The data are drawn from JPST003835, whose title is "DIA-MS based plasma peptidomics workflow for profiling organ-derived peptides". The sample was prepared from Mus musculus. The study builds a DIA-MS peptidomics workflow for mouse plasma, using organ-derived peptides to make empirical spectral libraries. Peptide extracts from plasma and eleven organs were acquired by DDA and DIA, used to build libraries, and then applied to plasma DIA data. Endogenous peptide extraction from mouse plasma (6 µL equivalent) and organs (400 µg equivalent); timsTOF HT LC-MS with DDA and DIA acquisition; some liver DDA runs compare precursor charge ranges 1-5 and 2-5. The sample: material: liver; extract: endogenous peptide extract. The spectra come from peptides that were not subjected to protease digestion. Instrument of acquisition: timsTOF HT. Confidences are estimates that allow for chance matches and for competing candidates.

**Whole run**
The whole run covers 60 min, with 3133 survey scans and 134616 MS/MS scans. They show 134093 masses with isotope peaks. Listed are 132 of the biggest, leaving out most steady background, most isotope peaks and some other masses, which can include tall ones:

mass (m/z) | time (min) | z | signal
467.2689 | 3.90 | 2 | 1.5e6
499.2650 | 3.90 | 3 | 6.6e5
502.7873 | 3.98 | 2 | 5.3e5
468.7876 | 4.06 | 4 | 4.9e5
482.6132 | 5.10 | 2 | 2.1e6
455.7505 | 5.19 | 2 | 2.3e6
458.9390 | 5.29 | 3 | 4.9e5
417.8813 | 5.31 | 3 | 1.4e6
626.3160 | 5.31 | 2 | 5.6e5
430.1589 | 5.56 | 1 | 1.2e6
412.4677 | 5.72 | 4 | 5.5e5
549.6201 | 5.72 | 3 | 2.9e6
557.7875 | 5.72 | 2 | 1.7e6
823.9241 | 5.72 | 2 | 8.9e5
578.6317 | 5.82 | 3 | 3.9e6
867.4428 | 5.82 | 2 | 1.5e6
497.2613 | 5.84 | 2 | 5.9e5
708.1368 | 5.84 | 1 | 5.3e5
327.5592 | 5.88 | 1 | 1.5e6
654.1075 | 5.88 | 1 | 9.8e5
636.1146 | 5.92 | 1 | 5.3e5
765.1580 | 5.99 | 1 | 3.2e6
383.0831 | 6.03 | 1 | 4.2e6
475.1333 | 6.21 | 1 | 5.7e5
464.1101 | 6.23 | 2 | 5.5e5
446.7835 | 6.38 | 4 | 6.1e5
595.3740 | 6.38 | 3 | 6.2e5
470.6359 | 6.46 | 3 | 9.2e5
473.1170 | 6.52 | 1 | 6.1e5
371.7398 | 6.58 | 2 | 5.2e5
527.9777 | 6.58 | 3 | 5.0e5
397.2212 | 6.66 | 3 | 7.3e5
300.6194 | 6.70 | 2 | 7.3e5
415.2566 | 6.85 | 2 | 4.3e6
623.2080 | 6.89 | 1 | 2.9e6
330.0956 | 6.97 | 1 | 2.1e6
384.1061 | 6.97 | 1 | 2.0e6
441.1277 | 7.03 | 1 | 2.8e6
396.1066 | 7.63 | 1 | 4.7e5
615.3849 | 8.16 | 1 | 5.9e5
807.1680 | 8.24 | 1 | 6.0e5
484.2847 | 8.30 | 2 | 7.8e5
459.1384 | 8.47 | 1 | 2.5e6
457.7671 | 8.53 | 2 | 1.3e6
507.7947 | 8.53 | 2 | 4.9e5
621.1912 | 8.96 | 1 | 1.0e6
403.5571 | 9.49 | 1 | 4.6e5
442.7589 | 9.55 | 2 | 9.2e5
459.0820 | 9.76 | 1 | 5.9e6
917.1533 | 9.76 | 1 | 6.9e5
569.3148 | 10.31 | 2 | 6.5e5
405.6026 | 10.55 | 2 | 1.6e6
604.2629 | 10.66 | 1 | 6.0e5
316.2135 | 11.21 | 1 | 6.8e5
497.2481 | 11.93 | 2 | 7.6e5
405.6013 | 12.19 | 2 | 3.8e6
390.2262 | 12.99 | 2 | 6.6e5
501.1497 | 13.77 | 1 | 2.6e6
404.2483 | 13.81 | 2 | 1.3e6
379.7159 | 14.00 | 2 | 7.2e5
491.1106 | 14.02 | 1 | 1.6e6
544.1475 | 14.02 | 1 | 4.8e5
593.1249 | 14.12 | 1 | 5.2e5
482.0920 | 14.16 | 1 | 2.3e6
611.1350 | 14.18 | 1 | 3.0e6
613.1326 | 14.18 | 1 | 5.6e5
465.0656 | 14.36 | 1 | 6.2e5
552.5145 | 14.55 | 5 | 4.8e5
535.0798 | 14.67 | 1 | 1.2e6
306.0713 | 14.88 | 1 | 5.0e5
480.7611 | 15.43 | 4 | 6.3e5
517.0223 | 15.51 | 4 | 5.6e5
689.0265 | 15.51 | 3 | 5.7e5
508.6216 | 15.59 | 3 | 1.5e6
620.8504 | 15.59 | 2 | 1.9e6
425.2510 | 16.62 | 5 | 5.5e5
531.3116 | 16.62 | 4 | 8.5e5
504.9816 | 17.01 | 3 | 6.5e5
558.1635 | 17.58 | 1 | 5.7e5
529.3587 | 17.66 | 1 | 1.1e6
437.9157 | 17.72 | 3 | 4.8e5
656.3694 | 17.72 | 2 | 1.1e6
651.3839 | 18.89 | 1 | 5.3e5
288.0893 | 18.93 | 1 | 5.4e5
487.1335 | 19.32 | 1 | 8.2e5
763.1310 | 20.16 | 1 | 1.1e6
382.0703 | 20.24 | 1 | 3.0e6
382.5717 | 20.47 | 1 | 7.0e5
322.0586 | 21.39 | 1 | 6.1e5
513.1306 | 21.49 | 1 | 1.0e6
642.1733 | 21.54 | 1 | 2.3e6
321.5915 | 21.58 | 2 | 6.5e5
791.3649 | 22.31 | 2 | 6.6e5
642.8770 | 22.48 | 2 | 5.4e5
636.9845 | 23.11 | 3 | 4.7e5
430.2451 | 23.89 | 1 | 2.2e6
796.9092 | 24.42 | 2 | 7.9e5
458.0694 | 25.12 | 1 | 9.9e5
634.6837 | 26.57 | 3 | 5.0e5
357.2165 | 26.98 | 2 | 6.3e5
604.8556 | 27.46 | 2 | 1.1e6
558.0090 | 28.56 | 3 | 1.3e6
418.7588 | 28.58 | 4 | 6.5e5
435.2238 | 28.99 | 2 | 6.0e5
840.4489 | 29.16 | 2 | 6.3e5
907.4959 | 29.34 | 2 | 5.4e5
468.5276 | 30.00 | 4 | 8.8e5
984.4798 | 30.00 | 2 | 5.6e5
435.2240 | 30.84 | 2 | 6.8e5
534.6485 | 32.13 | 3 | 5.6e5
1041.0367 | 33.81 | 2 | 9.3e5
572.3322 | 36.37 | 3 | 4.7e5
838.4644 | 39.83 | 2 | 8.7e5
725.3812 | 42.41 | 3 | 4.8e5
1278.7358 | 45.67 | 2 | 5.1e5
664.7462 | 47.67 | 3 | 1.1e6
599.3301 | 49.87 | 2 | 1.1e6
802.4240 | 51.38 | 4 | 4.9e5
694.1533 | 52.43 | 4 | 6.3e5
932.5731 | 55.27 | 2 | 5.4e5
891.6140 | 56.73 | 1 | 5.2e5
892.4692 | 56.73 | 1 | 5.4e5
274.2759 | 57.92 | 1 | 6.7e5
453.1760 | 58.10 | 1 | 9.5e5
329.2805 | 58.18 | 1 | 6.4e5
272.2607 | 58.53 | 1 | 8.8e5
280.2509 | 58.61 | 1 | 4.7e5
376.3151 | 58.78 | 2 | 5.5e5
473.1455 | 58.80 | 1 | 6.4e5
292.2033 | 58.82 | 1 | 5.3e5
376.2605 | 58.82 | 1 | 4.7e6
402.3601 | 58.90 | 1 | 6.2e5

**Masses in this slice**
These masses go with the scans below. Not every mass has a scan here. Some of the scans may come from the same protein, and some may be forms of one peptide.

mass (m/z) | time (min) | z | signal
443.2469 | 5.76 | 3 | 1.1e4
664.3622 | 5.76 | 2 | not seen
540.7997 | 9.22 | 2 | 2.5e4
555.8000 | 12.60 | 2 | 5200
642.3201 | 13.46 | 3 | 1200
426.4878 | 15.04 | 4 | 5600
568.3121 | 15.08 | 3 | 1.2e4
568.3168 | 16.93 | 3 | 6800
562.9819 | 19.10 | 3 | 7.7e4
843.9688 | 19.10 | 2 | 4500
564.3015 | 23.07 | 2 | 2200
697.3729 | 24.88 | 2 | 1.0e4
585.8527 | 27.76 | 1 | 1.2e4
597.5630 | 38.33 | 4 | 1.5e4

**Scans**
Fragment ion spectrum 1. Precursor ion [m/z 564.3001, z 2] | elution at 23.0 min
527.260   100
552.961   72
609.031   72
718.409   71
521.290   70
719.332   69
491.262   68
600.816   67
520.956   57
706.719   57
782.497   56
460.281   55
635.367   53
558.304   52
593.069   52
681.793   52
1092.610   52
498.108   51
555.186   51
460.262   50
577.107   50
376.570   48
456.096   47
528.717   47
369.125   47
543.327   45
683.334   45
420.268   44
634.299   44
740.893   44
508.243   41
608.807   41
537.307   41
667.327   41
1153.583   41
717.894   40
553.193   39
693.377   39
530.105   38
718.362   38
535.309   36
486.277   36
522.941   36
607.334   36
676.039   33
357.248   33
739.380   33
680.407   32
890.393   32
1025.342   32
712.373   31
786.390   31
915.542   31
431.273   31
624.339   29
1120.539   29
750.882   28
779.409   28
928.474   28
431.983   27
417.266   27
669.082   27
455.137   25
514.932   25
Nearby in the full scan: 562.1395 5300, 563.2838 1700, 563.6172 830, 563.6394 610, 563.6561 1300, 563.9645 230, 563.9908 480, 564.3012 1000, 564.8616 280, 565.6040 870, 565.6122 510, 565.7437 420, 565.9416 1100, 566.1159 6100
Candidate sequences: unidentified

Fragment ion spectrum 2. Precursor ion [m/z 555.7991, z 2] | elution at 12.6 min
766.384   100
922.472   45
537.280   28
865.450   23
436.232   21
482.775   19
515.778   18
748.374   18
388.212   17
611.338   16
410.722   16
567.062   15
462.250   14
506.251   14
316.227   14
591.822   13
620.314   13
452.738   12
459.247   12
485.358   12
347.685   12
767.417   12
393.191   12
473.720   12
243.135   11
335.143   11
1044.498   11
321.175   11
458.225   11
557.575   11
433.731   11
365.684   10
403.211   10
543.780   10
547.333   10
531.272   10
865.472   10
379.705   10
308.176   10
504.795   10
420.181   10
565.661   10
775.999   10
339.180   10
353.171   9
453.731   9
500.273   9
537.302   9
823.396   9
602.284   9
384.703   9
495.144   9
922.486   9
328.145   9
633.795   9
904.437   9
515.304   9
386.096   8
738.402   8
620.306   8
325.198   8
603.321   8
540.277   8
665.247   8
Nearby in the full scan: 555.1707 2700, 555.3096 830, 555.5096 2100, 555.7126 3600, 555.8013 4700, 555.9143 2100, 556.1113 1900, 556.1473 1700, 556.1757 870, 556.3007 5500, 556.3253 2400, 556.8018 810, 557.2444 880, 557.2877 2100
Candidate sequences:
1. AVHQTTQVGLG: 99%
Source protein: Succinate--CoA ligase [ADP/GDP-forming] subunit alpha, mitochondrial (Suclg1, Q9WUM5)
Fragment assignments:
766.384   100 "b7+"
922.472   45 "b9+"
537.280   28 "b5+"
865.450   23 "b8+"
436.232   21 "b4+"
482.775   19 "n/a"
515.778   18 "n/a"
748.374   18 "b7-H2O+"
388.212   17 "n/a"
611.338   16 "n/a"
410.722   16 "n/a"
567.062   15 "n/a"
462.250   14 "n/a"
506.251   14 "n/a"
316.227   14 "n/a"
591.822   13 "n/a"
620.314   13 "b6-H2O+"
452.738   12 "b9-H2O++"
459.247   12 "n/a"
485.358   12 "n/a"
347.685   12 "n/a"
767.417   12 "n/a"
393.191   12 "n/a"
473.720   12 "n/a"
243.135   11 "n/a"
335.143   11 "n/a"
1044.498   11 "n/a"
321.175   11 "n/a"
458.225   11 "n/a"
557.575   11 "n/a"
433.731   11 "n/a"
365.684   10 "n/a"
403.211   10 "n/a"
543.780   10 "n/a"
547.333   10 "n/a"
531.272   10 "n/a"
865.472   10 "n/a"
379.705   10 "n/a"
308.176   10 "b3+"
504.795   10 "n/a"
420.181   10 "n/a"
565.661   10 "n/a"
775.999   10 "n/a"
339.180   10 "n/a"
353.171   9 "n/a"
453.731   9 "n/a"
500.273   9 "n/a"
537.302   9 "n/a"
823.396   9 "n/a"
602.284   9 "n/a"
384.703   9 "n/a"
495.144   9 "n/a"
922.486   9 "n/a"
328.145   9 "n/a"
633.795   9 "n/a"
904.437   9 "n/a"
515.304   9 "n/a"
386.096   8 "n/a"
738.402   8 "n/a"
620.306   8 "n/a"
325.198   8 "n/a"
603.321   8 "n/a"
540.277   8 "n/a"
665.247   8 "n/a"

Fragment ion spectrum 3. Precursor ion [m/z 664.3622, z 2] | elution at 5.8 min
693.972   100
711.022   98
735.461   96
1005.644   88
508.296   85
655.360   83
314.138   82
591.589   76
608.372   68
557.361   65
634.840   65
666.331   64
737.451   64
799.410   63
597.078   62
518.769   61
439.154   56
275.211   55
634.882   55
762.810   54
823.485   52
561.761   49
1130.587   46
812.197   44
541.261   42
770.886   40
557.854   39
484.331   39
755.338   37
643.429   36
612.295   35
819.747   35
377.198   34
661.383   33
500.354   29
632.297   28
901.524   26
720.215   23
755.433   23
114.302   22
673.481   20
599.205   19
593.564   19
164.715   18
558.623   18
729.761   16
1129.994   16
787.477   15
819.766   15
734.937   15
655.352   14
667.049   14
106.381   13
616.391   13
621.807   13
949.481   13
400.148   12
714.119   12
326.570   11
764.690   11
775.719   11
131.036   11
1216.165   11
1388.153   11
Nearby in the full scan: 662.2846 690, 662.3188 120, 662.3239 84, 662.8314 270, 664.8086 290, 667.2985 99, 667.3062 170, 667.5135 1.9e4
Candidate sequences:
1. PTDINATDPKKK: 90%
Source protein: All-trans-retinol dehydrogenase [NAD(+)] ADH4 (Adh4, Q9QYY9)
Fragment assignments:
693.972   100 "n/a"
711.022   98 "n/a"
735.461   96 "n/a"
1005.644   88 "n/a"
508.296   85 "n/a"
655.360   83 "parent-H2O++"
314.138   82 "b3+"
591.589   76 "n/a"
608.372   68 "n/a"
557.361   65 "n/a"
634.840   65 "n/a"
666.331   64 "n/a"
737.451   64 "n/a"
799.410   63 "n/a"
597.078   62 "n/a"
518.769   61 "n/a"
439.154   56 "n/a"
275.211   55 "y2+"
634.882   55 "n/a"
762.810   54 "n/a"
823.485   52 "n/a"
561.761   49 "n/a"
1130.587   46 "n/a"
812.197   44 "n/a"
541.261   42 "b5+"
770.886   40 "n/a"
557.854   39 "n/a"
484.331   39 "n/a"
755.338   37 "n/a"
643.429   36 "n/a"
612.295   35 "b6+"
819.747   35 "n/a"
377.198   34 "n/a"
661.383   33 "n/a"
500.354   29 "y4+"
632.297   28 "n/a"
901.524   26 "y8+"
720.215   23 "n/a"
755.433   23 "n/a"
114.302   22 "n/a"
673.481   20 "n/a"
599.205   19 "n/a"
593.564   19 "n/a"
164.715   18 "n/a"
558.623   18 "n/a"
729.761   16 "n/a"
1129.994   16 "n/a"
787.477   15 "y7+"
819.766   15 "n/a"
734.937   15 "n/a"
655.352   14 "n/a"
667.049   14 "n/a"
106.381   13 "n/a"
616.391   13 "n/a"
621.807   13 "n/a"
949.481   13 "n/a"
400.148   12 "n/a"
714.119   12 "n/a"
326.570   11 "n/a"
764.690   11 "n/a"
775.719   11 "n/a"
131.036   11 "n/a"
1216.165   11 "n/a"
1388.153   11 "n/a"

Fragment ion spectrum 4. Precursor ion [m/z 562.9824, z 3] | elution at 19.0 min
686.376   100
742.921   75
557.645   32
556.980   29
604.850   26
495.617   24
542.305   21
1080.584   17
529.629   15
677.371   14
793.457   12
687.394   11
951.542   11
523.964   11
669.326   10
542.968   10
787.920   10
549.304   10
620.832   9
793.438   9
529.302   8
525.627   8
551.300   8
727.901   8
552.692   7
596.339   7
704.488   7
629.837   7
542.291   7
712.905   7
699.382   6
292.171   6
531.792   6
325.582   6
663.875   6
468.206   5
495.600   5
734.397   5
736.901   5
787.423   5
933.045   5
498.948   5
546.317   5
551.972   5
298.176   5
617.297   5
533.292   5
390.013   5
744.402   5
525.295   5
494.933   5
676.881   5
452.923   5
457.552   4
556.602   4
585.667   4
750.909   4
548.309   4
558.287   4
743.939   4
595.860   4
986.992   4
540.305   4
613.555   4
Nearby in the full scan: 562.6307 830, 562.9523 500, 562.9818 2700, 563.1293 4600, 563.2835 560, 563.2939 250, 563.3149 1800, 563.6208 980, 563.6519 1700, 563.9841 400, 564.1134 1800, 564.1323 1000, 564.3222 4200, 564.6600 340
Candidate sequences:
1. TTIYKEFEKRKML: 99%
Source protein: Succinate--CoA ligase [ADP/GDP-forming] subunit alpha, mitochondrial (Suclg1, Q9WUM5)
Fragment assignments:
686.376   100 "y10++"
742.921   75 "y11++"
557.645   32 "n/a"
556.980   29 "parent-H2O+++"
604.850   26 "y9++"
495.617   24 "y11+++"
542.305   21 "n/a"
1080.584   17 "y8+"
529.629   15 "n/a"
677.371   14 "y10-H2O++"
793.457   12 "n/a"
687.394   11 "n/a"
951.542   11 "y7+"
523.964   11 "n/a"
669.326   10 "n/a"
542.968   10 "n/a"
787.920   10 "n/a"
549.304   10 "n/a"
620.832   9 "n/a"
793.438   9 "y12++"
529.302   8 "n/a"
525.627   8 "n/a"
551.300   8 "n/a"
727.901   8 "n/a"
552.692   7 "n/a"
596.339   7 "y9-NH3++"
704.488   7 "n/a"
629.837   7 "n/a"
542.291   7 "n/a"
712.905   7 "b11++"
699.382   6 "n/a"
292.171   6 "n/a"
531.792   6 "y8-H2O++"
325.582   6 "n/a"
663.875   6 "n/a"
468.206   5 "n/a"
495.600   5 "n/a"
734.397   5 "y11-NH3++"
736.901   5 "n/a"
787.423   5 "n/a"
933.045   5 "n/a"
498.948   5 "n/a"
546.317   5 "n/a"
551.972   5 "n/a"
298.176   5 "b3-H2O+"
617.297   5 "n/a"
533.292   5 "n/a"
390.013   5 "n/a"
744.402   5 "n/a"
525.295   5 "n/a"
494.933   5 "n/a"
676.881   5 "n/a"
452.923   5 "n/a"
457.552   4 "n/a"
556.602   4 "n/a"
585.667   4 "n/a"
750.909   4 "n/a"
548.309   4 "n/a"
558.287   4 "n/a"
743.939   4 "n/a"
595.860   4 "n/a"
986.992   4 "n/a"
540.305   4 "n/a"
613.555   4 "n/a"

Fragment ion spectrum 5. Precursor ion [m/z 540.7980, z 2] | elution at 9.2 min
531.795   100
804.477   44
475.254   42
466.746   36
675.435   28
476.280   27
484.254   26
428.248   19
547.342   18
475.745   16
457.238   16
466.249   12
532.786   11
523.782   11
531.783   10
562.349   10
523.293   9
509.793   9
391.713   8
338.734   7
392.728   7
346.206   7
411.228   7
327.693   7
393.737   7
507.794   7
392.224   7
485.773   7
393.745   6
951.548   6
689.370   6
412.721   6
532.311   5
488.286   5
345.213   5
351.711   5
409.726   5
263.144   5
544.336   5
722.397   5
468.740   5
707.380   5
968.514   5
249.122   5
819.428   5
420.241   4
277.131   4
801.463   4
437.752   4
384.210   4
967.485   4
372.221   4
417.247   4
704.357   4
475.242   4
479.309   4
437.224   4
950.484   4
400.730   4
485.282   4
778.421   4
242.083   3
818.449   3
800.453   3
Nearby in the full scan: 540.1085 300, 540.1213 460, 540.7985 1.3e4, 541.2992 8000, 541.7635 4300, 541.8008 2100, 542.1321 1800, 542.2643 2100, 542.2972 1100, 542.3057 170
Candidate sequences:
1. EFEKRKML: 99%
Source protein: Succinate--CoA ligase [ADP/GDP-forming] subunit alpha, mitochondrial (Suclg1, Q9WUM5)
Fragment assignments:
531.795   100 "parent-H2O++"
804.477   44 "y6+"
475.254   42 "b7++"
466.746   36 "b7-NH3++"
675.435   28 "y5+"
476.280   27 "y7++"
484.254   26 "n/a"
428.248   19 "n/a"
547.342   18 "y4+"
475.745   16 "n/a"
457.238   16 "n/a"
466.249   12 "b7-H2O++"
532.786   11 "n/a"
523.782   11 "n/a"
531.783   10 "n/a"
562.349   10 "n/a"
523.293   9 "n/a"
509.793   9 "n/a"
391.713   8 "n/a"
338.734   7 "n/a"
392.728   7 "n/a"
346.206   7 "n/a"
411.228   7 "n/a"
327.693   7 "n/a"
393.737   7 "y6-H2O++"
507.794   7 "n/a"
392.224   7 "n/a"
485.773   7 "n/a"
393.745   6 "n/a"
951.548   6 "y7+"
689.370   6 "n/a"
412.721   6 "n/a"
532.311   5 "n/a"
488.286   5 "n/a"
345.213   5 "n/a"
351.711   5 "n/a"
409.726   5 "b6++"
263.144   5 "y2+"
544.336   5 "n/a"
722.397   5 "n/a"
468.740   5 "n/a"
707.380   5 "n/a"
968.514   5 "n/a"
249.122   5 "a2+"
819.428   5 "n/a"
420.241   4 "n/a"
277.131   4 "n/a"
801.463   4 "n/a"
437.752   4 "n/a"
384.210   4 "n/a"
967.485   4 "n/a"
372.221   4 "n/a"
417.247   4 "n/a"
704.357   4 "n/a"
475.242   4 "n/a"
479.309   4 "n/a"
437.224   4 "n/a"
950.484   4 "n/a"
400.730   4 "b6-H2O++"
485.282   4 "n/a"
778.421   4 "n/a"
242.083   3 "n/a"
818.449   3 "b6+"
800.453   3 "b6-H2O+"

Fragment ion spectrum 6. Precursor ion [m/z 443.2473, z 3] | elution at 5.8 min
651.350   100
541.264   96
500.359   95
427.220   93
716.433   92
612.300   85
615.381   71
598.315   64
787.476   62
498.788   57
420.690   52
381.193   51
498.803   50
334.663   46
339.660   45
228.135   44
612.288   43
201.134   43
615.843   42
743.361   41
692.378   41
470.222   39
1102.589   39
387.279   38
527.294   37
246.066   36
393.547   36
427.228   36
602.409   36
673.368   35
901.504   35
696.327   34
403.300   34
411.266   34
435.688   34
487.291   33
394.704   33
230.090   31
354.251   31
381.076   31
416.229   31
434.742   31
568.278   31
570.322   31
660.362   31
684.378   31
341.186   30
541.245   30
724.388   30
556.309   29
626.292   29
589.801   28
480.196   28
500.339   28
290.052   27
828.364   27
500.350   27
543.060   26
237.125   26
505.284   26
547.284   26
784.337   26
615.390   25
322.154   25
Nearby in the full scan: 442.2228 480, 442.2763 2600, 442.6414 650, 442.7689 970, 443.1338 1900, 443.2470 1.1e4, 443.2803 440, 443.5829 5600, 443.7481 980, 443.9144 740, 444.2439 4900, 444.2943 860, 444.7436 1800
The same neutral mass as scan 3, in a different charge state and at about the same time. Recurring here: scan 3's b5+, b6+, y4+, y7+ and y8+.
Candidate sequences:
1. PTDINATDPKKK: 99%
Source protein: All-trans-retinol dehydrogenase [NAD(+)] ADH4 (Adh4, Q9QYY9)
Fragment assignments:
651.350   100 "n/a"
541.264   96 "b5+"
500.359   95 "y4+"
427.220   93 "b4+"
716.433   92 "y6+"
612.300   85 "b6+"
615.381   71 "y5+"
598.315   64 "n/a"
787.476   62 "y7+"
498.788   57 "n/a"
420.690   52 "n/a"
381.193   51 "n/a"
498.803   50 "y9-H2O++"
334.663   46 "n/a"
339.660   45 "n/a"
228.135   44 "n/a"
612.288   43 "n/a"
201.134   43 "n/a"
615.843   42 "y11++"
743.361   41 "n/a"
692.378   41 "n/a"
470.222   39 "n/a"
1102.589   39 "n/a"
387.279   38 "n/a"
527.294   37 "n/a"
246.066   36 "n/a"
393.547   36 "n/a"
427.228   36 "n/a"
602.409   36 "n/a"
673.368   35 "n/a"
901.504   35 "y8+"
696.327   34 "b7-NH3+"
403.300   34 "y3+"
411.266   34 "n/a"
435.688   34 "n/a"
487.291   33 "n/a"
394.704   33 "n/a"
230.090   31 "n/a"
354.251   31 "int. PKK"
381.076   31 "n/a"
416.229   31 "n/a"
434.742   31 "n/a"
568.278   31 "n/a"
570.322   31 "n/a"
660.362   31 "n/a"
684.378   31 "n/a"
341.186   30 "int. DPK"
541.245   30 "n/a"
724.388   30 "n/a"
556.309   29 "y10-H2O++"
626.292   29 "n/a"
589.801   28 "n/a"
480.196   28 "n/a"
500.339   28 "n/a"
290.052   27 "n/a"
828.364   27 "b8+"
500.350   27 "n/a"
543.060   26 "n/a"
237.125   26 "n/a"
505.284   26 "n/a"
547.284   26 "n/a"
784.337   26 "n/a"
615.390   25 "n/a"
322.154   25 "n/a"

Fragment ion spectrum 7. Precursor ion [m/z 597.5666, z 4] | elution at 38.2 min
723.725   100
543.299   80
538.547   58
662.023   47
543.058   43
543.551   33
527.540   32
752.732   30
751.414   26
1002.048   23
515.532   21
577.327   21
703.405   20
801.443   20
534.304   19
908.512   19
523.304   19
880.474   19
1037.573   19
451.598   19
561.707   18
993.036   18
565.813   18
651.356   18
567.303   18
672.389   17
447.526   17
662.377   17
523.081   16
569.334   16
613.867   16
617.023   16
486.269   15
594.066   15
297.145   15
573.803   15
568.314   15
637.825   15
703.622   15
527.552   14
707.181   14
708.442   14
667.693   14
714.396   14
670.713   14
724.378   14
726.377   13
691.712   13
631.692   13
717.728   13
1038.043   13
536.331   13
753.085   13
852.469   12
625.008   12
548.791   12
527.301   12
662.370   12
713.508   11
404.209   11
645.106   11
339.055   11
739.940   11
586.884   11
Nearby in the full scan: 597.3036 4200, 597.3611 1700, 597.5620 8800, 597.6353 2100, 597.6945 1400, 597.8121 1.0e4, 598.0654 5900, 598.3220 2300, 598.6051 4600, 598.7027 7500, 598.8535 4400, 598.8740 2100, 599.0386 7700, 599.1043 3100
Candidate sequences:
1. MSPAQLGTTIYKEFEKRKM[Oxidation]L: 90%
Source protein: Succinate--CoA ligase [ADP/GDP-forming] subunit alpha, mitochondrial (Suclg1, Q9WUM5)
Fragment assignments:
723.725   100 "y18+++"
543.299   80 "n/a"
538.547   58 "n/a"
662.023   47 "n/a"
543.058   43 "n/a"
543.551   33 "n/a"
527.540   32 "n/a"
752.732   30 "b19+++"
751.414   26 "n/a"
1002.048   23 "n/a"
515.532   21 "n/a"
577.327   21 "n/a"
703.405   20 "n/a"
801.443   20 "y12++"
534.304   19 "n/a"
908.512   19 "n/a"
523.304   19 "n/a"
880.474   19 "y14++"
1037.573   19 "n/a"
451.598   19 "n/a"
561.707   18 "n/a"
993.036   18 "n/a"
565.813   18 "n/a"
651.356   18 "n/a"
567.303   18 "n/a"
672.389   17 "n/a"
447.526   17 "n/a"
662.377   17 "n/a"
523.081   16 "n/a"
569.334   16 "n/a"
613.867   16 "n/a"
617.023   16 "n/a"
486.269   15 "n/a"
594.066   15 "n/a"
297.145   15 "n/a"
573.803   15 "n/a"
568.314   15 "y13+++"
637.825   15 "b12-NH3++"
703.622   15 "n/a"
527.552   14 "n/a"
707.181   14 "n/a"
708.442   14 "n/a"
667.693   14 "y16+++"
714.396   14 "n/a"
670.713   14 "n/a"
724.378   14 "n/a"
726.377   13 "n/a"
691.712   13 "n/a"
631.692   13 "n/a"
717.728   13 "n/a"
1038.043   13 "n/a"
536.331   13 "n/a"
753.085   13 "n/a"
852.469   12 "n/a"
625.008   12 "y15+++"
548.791   12 "y8++"
527.301   12 "n/a"
662.370   12 "n/a"
713.508   11 "n/a"
404.209   11 "n/a"
645.106   11 "n/a"
339.055   11 "n/a"
739.940   11 "n/a"
586.884   11 "n/a"

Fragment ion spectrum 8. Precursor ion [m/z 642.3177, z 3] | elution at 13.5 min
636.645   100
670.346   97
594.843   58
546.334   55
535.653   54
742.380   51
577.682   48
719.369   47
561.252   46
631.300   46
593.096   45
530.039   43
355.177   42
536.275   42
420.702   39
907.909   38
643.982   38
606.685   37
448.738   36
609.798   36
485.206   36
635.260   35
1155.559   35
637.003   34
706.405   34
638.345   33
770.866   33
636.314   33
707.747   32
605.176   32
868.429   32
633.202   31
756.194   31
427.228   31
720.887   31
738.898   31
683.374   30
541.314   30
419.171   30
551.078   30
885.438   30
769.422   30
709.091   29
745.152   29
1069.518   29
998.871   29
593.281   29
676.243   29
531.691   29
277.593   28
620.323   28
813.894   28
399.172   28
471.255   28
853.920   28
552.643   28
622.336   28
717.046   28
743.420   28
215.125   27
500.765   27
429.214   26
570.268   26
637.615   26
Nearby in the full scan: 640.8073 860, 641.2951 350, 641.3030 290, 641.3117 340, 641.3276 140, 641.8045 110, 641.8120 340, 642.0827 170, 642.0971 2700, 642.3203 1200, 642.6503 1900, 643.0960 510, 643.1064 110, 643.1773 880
Candidate sequences:
1. GDRLVEVNGENVEKETH: 90%
Source protein: Na(+)/H(+) exchange regulatory cofactor NHE-RF1 (Nherf1, P70441)
Fragment assignments:
636.645   100 "parent-NH3+++"
670.346   97 "b6+"
594.843   58 "n/a"
546.334   55 "n/a"
535.653   54 "n/a"
742.380   51 "y6+"
577.682   48 "n/a"
719.369   47 "n/a"
561.252   46 "n/a"
631.300   46 "n/a"
593.096   45 "n/a"
530.039   43 "n/a"
355.177   42 "n/a"
536.275   42 "n/a"
420.702   39 "n/a"
907.909   38 "n/a"
643.982   38 "n/a"
606.685   37 "n/a"
448.738   36 "n/a"
609.798   36 "n/a"
485.206   36 "n/a"
635.260   35 "n/a"
1155.559   35 "n/a"
637.003   34 "n/a"
706.405   34 "n/a"
638.345   33 "n/a"
770.866   33 "n/a"
636.314   33 "parent-H2O+++"
707.747   32 "n/a"
605.176   32 "n/a"
868.429   32 "y15-NH3++"
633.202   31 "n/a"
756.194   31 "n/a"
427.228   31 "n/a"
720.887   31 "n/a"
738.898   31 "n/a"
683.374   30 "n/a"
541.314   30 "b5+"
419.171   30 "n/a"
551.078   30 "n/a"
885.438   30 "b16++"
769.422   30 "b7+"
709.091   29 "n/a"
745.152   29 "n/a"
1069.518   29 "b10+"
998.871   29 "n/a"
593.281   29 "n/a"
676.243   29 "n/a"
531.691   29 "n/a"
277.593   28 "n/a"
620.323   28 "n/a"
813.894   28 "n/a"
399.172   28 "n/a"
471.255   28 "n/a"
853.920   28 "n/a"
552.643   28 "n/a"
622.336   28 "n/a"
717.046   28 "n/a"
743.420   28 "n/a"
215.125   27 "n/a"
500.765   27 "n/a"
429.214   26 "n/a"
570.268   26 "n/a"
637.615   26 "n/a"

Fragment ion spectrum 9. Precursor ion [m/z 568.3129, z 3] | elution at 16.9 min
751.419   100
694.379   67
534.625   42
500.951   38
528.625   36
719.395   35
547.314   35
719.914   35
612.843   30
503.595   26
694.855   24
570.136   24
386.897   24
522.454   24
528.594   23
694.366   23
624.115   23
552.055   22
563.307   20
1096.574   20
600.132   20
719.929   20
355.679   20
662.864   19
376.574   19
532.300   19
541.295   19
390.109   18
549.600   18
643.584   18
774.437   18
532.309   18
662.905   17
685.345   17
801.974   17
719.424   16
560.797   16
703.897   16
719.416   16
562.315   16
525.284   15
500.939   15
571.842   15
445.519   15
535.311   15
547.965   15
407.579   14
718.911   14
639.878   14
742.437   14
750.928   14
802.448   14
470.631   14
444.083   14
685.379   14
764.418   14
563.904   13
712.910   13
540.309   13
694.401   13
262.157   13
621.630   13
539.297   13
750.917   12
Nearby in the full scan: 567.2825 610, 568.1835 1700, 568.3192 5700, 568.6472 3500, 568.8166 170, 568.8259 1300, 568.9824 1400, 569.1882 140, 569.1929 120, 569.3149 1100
Against scan 4, the neutral mass is about 15.99 Da heavier. Recurring here: scan 4's b11++. Moved by the same mass, divided by the ion's charge: scan 4's y8+ to 1096.574, y9++ to 612.843, y10++ to 694.379, y11++ to 750.917.
Candidate sequences:
1. TTIYKEFEKRKM[Oxidation]L: 90%
Source protein: Succinate--CoA ligase [ADP/GDP-forming] subunit alpha, mitochondrial (Suclg1, Q9WUM5)
Fragment assignments:
751.419   100 "n/a"
694.379   67 "y10++"
534.625   42 "n/a"
500.951   38 "n/a"
528.625   36 "n/a"
719.395   35 "n/a"
547.314   35 "n/a"
719.914   35 "n/a"
612.843   30 "y9++"
503.595   26 "n/a"
694.855   24 "n/a"
570.136   24 "n/a"
386.897   24 "n/a"
522.454   24 "n/a"
528.594   23 "n/a"
694.366   23 "n/a"
624.115   23 "n/a"
552.055   22 "n/a"
563.307   20 "n/a"
1096.574   20 "y8+"
600.132   20 "n/a"
719.929   20 "n/a"
355.679   20 "n/a"
662.864   19 "n/a"
376.574   19 "n/a"
532.300   19 "n/a"
541.295   19 "n/a"
390.109   18 "n/a"
549.600   18 "n/a"
643.584   18 "n/a"
774.437   18 "n/a"
532.309   18 "n/a"
662.905   17 "n/a"
685.345   17 "n/a"
801.974   17 "n/a"
719.424   16 "n/a"
560.797   16 "n/a"
703.897   16 "b11-H2O++"
719.416   16 "n/a"
562.315   16 "parent-H2O+++"
525.284   15 "n/a"
500.939   15 "n/a"
571.842   15 "n/a"
445.519   15 "n/a"
535.311   15 "n/a"
547.965   15 "n/a"
407.579   14 "n/a"
718.911   14 "n/a"
639.878   14 "n/a"
742.437   14 "n/a"
750.928   14 "n/a"
802.448   14 "y6-H2O+"
470.631   14 "n/a"
444.083   14 "n/a"
685.379   14 "y10-H2O++"
764.418   14 "n/a"
563.904   13 "n/a"
712.910   13 "b11++"
540.309   13 "n/a"
694.401   13 "n/a"
262.157   13 "n/a"
621.630   13 "n/a"
539.297   13 "n/a"
750.917   12 "y11++"

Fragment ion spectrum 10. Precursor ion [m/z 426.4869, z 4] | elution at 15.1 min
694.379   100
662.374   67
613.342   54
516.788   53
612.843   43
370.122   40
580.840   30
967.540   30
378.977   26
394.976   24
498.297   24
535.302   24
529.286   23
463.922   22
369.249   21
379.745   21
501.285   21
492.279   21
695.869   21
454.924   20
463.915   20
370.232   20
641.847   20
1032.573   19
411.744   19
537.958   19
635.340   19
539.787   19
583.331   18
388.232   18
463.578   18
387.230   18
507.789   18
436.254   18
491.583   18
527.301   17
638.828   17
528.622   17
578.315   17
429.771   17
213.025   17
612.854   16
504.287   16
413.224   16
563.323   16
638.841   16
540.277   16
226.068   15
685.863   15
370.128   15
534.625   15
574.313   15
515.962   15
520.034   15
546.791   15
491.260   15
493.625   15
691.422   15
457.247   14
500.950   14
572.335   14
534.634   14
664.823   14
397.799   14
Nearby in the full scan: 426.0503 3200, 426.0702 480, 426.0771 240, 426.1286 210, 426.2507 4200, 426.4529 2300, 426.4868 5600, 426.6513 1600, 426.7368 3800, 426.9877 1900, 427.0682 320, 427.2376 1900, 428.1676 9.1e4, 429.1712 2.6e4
Compared with scan 4, the neutral mass is about 15.99 Da heavier. Shifted by that mass, divided by the ion's charge: that scan's y7+ to 967.540, y9++ to 612.843, y10++ to 694.379, y11+++ to 500.950.
Candidate sequences:
1. TTIYKEFEKRKM[Oxidation]L: 99%
Source protein: Succinate--CoA ligase [ADP/GDP-forming] subunit alpha, mitochondrial (Suclg1, Q9WUM5)
Fragment assignments:
694.379   100 "y10++"
662.374   67 "y10-CH4SO++"
613.342   54 "y9++ 13C"
516.788   53 "n/a"
612.843   43 "y9++"
370.122   40 "n/a"
580.840   30 "y9-CH4SO++"
967.540   30 "y7+"
378.977   26 "n/a"
394.976   24 "n/a"
498.297   24 "n/a"
535.302   24 "n/a"
529.286   23 "n/a"
463.922   22 "n/a"
369.249   21 "n/a"
379.745   21 "n/a"
501.285   21 "y11+++ 13C"
492.279   21 "n/a"
695.869   21 "n/a"
454.924   20 "n/a"
463.915   20 "n/a"
370.232   20 "n/a"
641.847   20 "n/a"
1032.573   19 "n/a"
411.744   19 "n/a"
537.958   19 "n/a"
635.340   19 "n/a"
539.787   19 "y8-H2O++"
583.331   18 "n/a"
388.232   18 "n/a"
463.578   18 "n/a"
387.230   18 "n/a"
507.789   18 "n/a"
436.254   18 "n/a"
491.583   18 "n/a"
527.301   17 "n/a"
638.828   17 "n/a"
528.622   17 "n/a"
578.315   17 "n/a"
429.771   17 "n/a"
213.025   17 "n/a"
612.854   16 "n/a"
504.287   16 "n/a"
413.224   16 "n/a"
563.323   16 "y4+"
638.841   16 "n/a"
540.277   16 "y8-NH3++"
226.068   15 "n/a"
685.863   15 "y10-NH3++"
370.128   15 "n/a"
534.625   15 "y12+++"
574.313   15 "n/a"
515.962   15 "n/a"
520.034   15 "n/a"
546.791   15 "n/a"
491.260   15 "n/a"
493.625   15 "n/a"
691.422   15 "y5+"
457.247   14 "n/a"
500.950   14 "y11+++"
572.335   14 "n/a"
534.634   14 "n/a"
664.823   14 "n/a"
397.799   14 "n/a"

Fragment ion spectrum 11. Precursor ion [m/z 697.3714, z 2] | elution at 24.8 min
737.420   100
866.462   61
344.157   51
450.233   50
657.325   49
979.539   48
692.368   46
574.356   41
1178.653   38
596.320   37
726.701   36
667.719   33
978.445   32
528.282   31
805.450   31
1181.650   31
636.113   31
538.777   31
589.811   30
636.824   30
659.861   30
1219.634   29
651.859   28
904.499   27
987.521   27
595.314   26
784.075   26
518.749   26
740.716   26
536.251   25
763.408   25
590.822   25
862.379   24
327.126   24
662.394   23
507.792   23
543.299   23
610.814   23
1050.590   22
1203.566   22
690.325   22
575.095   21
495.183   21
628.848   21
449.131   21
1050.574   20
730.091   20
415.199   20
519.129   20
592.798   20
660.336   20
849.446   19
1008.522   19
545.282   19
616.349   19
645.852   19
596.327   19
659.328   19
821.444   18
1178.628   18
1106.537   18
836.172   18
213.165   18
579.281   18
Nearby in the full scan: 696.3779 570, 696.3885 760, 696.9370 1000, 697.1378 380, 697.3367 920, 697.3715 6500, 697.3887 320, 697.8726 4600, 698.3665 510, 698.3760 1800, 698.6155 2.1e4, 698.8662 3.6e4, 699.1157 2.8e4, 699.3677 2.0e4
Candidate sequences:
1. SQQALEYGTKLVG: 99%
Source protein: Succinate--CoA ligase [ADP/GDP-forming] subunit alpha, mitochondrial (Suclg1, Q9WUM5)
Fragment assignments:
737.420   100 "y7+"
866.462   61 "y8+"
344.157   51 "b3+"
450.233   50 "int. YGTK"
657.325   49 "b6+"
979.539   48 "y9+"
692.368   46 "n/a"
574.356   41 "y6+"
1178.653   38 "y11+"
596.320   37 "n/a"
726.701   36 "n/a"
667.719   33 "n/a"
978.445   32 "b9+"
528.282   31 "b5+"
805.450   31 "n/a"
1181.650   31 "n/a"
636.113   31 "n/a"
538.777   31 "n/a"
589.811   30 "n/a"
636.824   30 "n/a"
659.861   30 "b12++"
1219.634   29 "b11+"
651.859   28 "n/a"
904.499   27 "n/a"
987.521   27 "n/a"
595.314   26 "n/a"
784.075   26 "n/a"
518.749   26 "n/a"
740.716   26 "n/a"
536.251   25 "n/a"
763.408   25 "n/a"
590.822   25 "n/a"
862.379   24 "n/a"
327.126   24 "b3-NH3+"
662.394   23 "n/a"
507.792   23 "n/a"
543.299   23 "n/a"
610.814   23 "n/a"
1050.590   22 "y10+"
1203.566   22 "n/a"
690.325   22 "n/a"
575.095   21 "n/a"
495.183   21 "n/a"
628.848   21 "n/a"
449.131   21 "n/a"
1050.574   20 "n/a"
730.091   20 "n/a"
415.199   20 "b4+"
519.129   20 "n/a"
592.798   20 "n/a"
660.336   20 "n/a"
849.446   19 "y8-NH3+"
1008.522   19 "n/a"
545.282   19 "n/a"
616.349   19 "n/a"
645.852   19 "n/a"
596.327   19 "n/a"
659.328   19 "n/a"
821.444   18 "n/a"
1178.628   18 "n/a"
1106.537   18 "b10+"
836.172   18 "n/a"
213.165   18 "n/a"
579.281   18 "n/a"

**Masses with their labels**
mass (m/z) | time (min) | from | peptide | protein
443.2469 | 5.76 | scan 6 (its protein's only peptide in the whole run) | PTDINATDPKKK | Adh4 (rests on one peptide)
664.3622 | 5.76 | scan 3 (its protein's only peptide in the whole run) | PTDINATDPKKK | Adh4 (rests on one peptide)
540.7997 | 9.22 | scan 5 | EFEKRKML | Suclg1
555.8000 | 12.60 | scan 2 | AVHQTTQVGLG | Suclg1
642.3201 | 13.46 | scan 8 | GDRLVEVNGENVEKETH | Nherf1
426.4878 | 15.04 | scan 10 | TTIYKEFEKRKM[Oxidation]L | Suclg1
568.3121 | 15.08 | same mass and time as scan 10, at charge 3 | TTIYKEFEKRKM[Oxidation]L | Suclg1
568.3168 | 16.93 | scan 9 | TTIYKEFEKRKM[Oxidation]L | Suclg1
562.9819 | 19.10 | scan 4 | TTIYKEFEKRKML | Suclg1
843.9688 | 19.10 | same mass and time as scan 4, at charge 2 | TTIYKEFEKRKML | Suclg1
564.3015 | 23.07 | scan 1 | unassigned | -
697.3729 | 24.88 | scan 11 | SQQALEYGTKLVG | Suclg1
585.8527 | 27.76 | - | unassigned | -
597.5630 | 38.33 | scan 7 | MSPAQLGTTIYKEFEKRKM[Oxidation]L | Suclg1

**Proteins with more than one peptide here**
- Scans 2, 4, 5, 7, 9, 10 and 11: 5 peptides of Succinate--CoA ligase [ADP/GDP-forming] subunit alpha, mitochondrial (Suclg1, Q9WUM5). These scans cover residues 72-84, 209-219 and 327-346 of its 346 residues.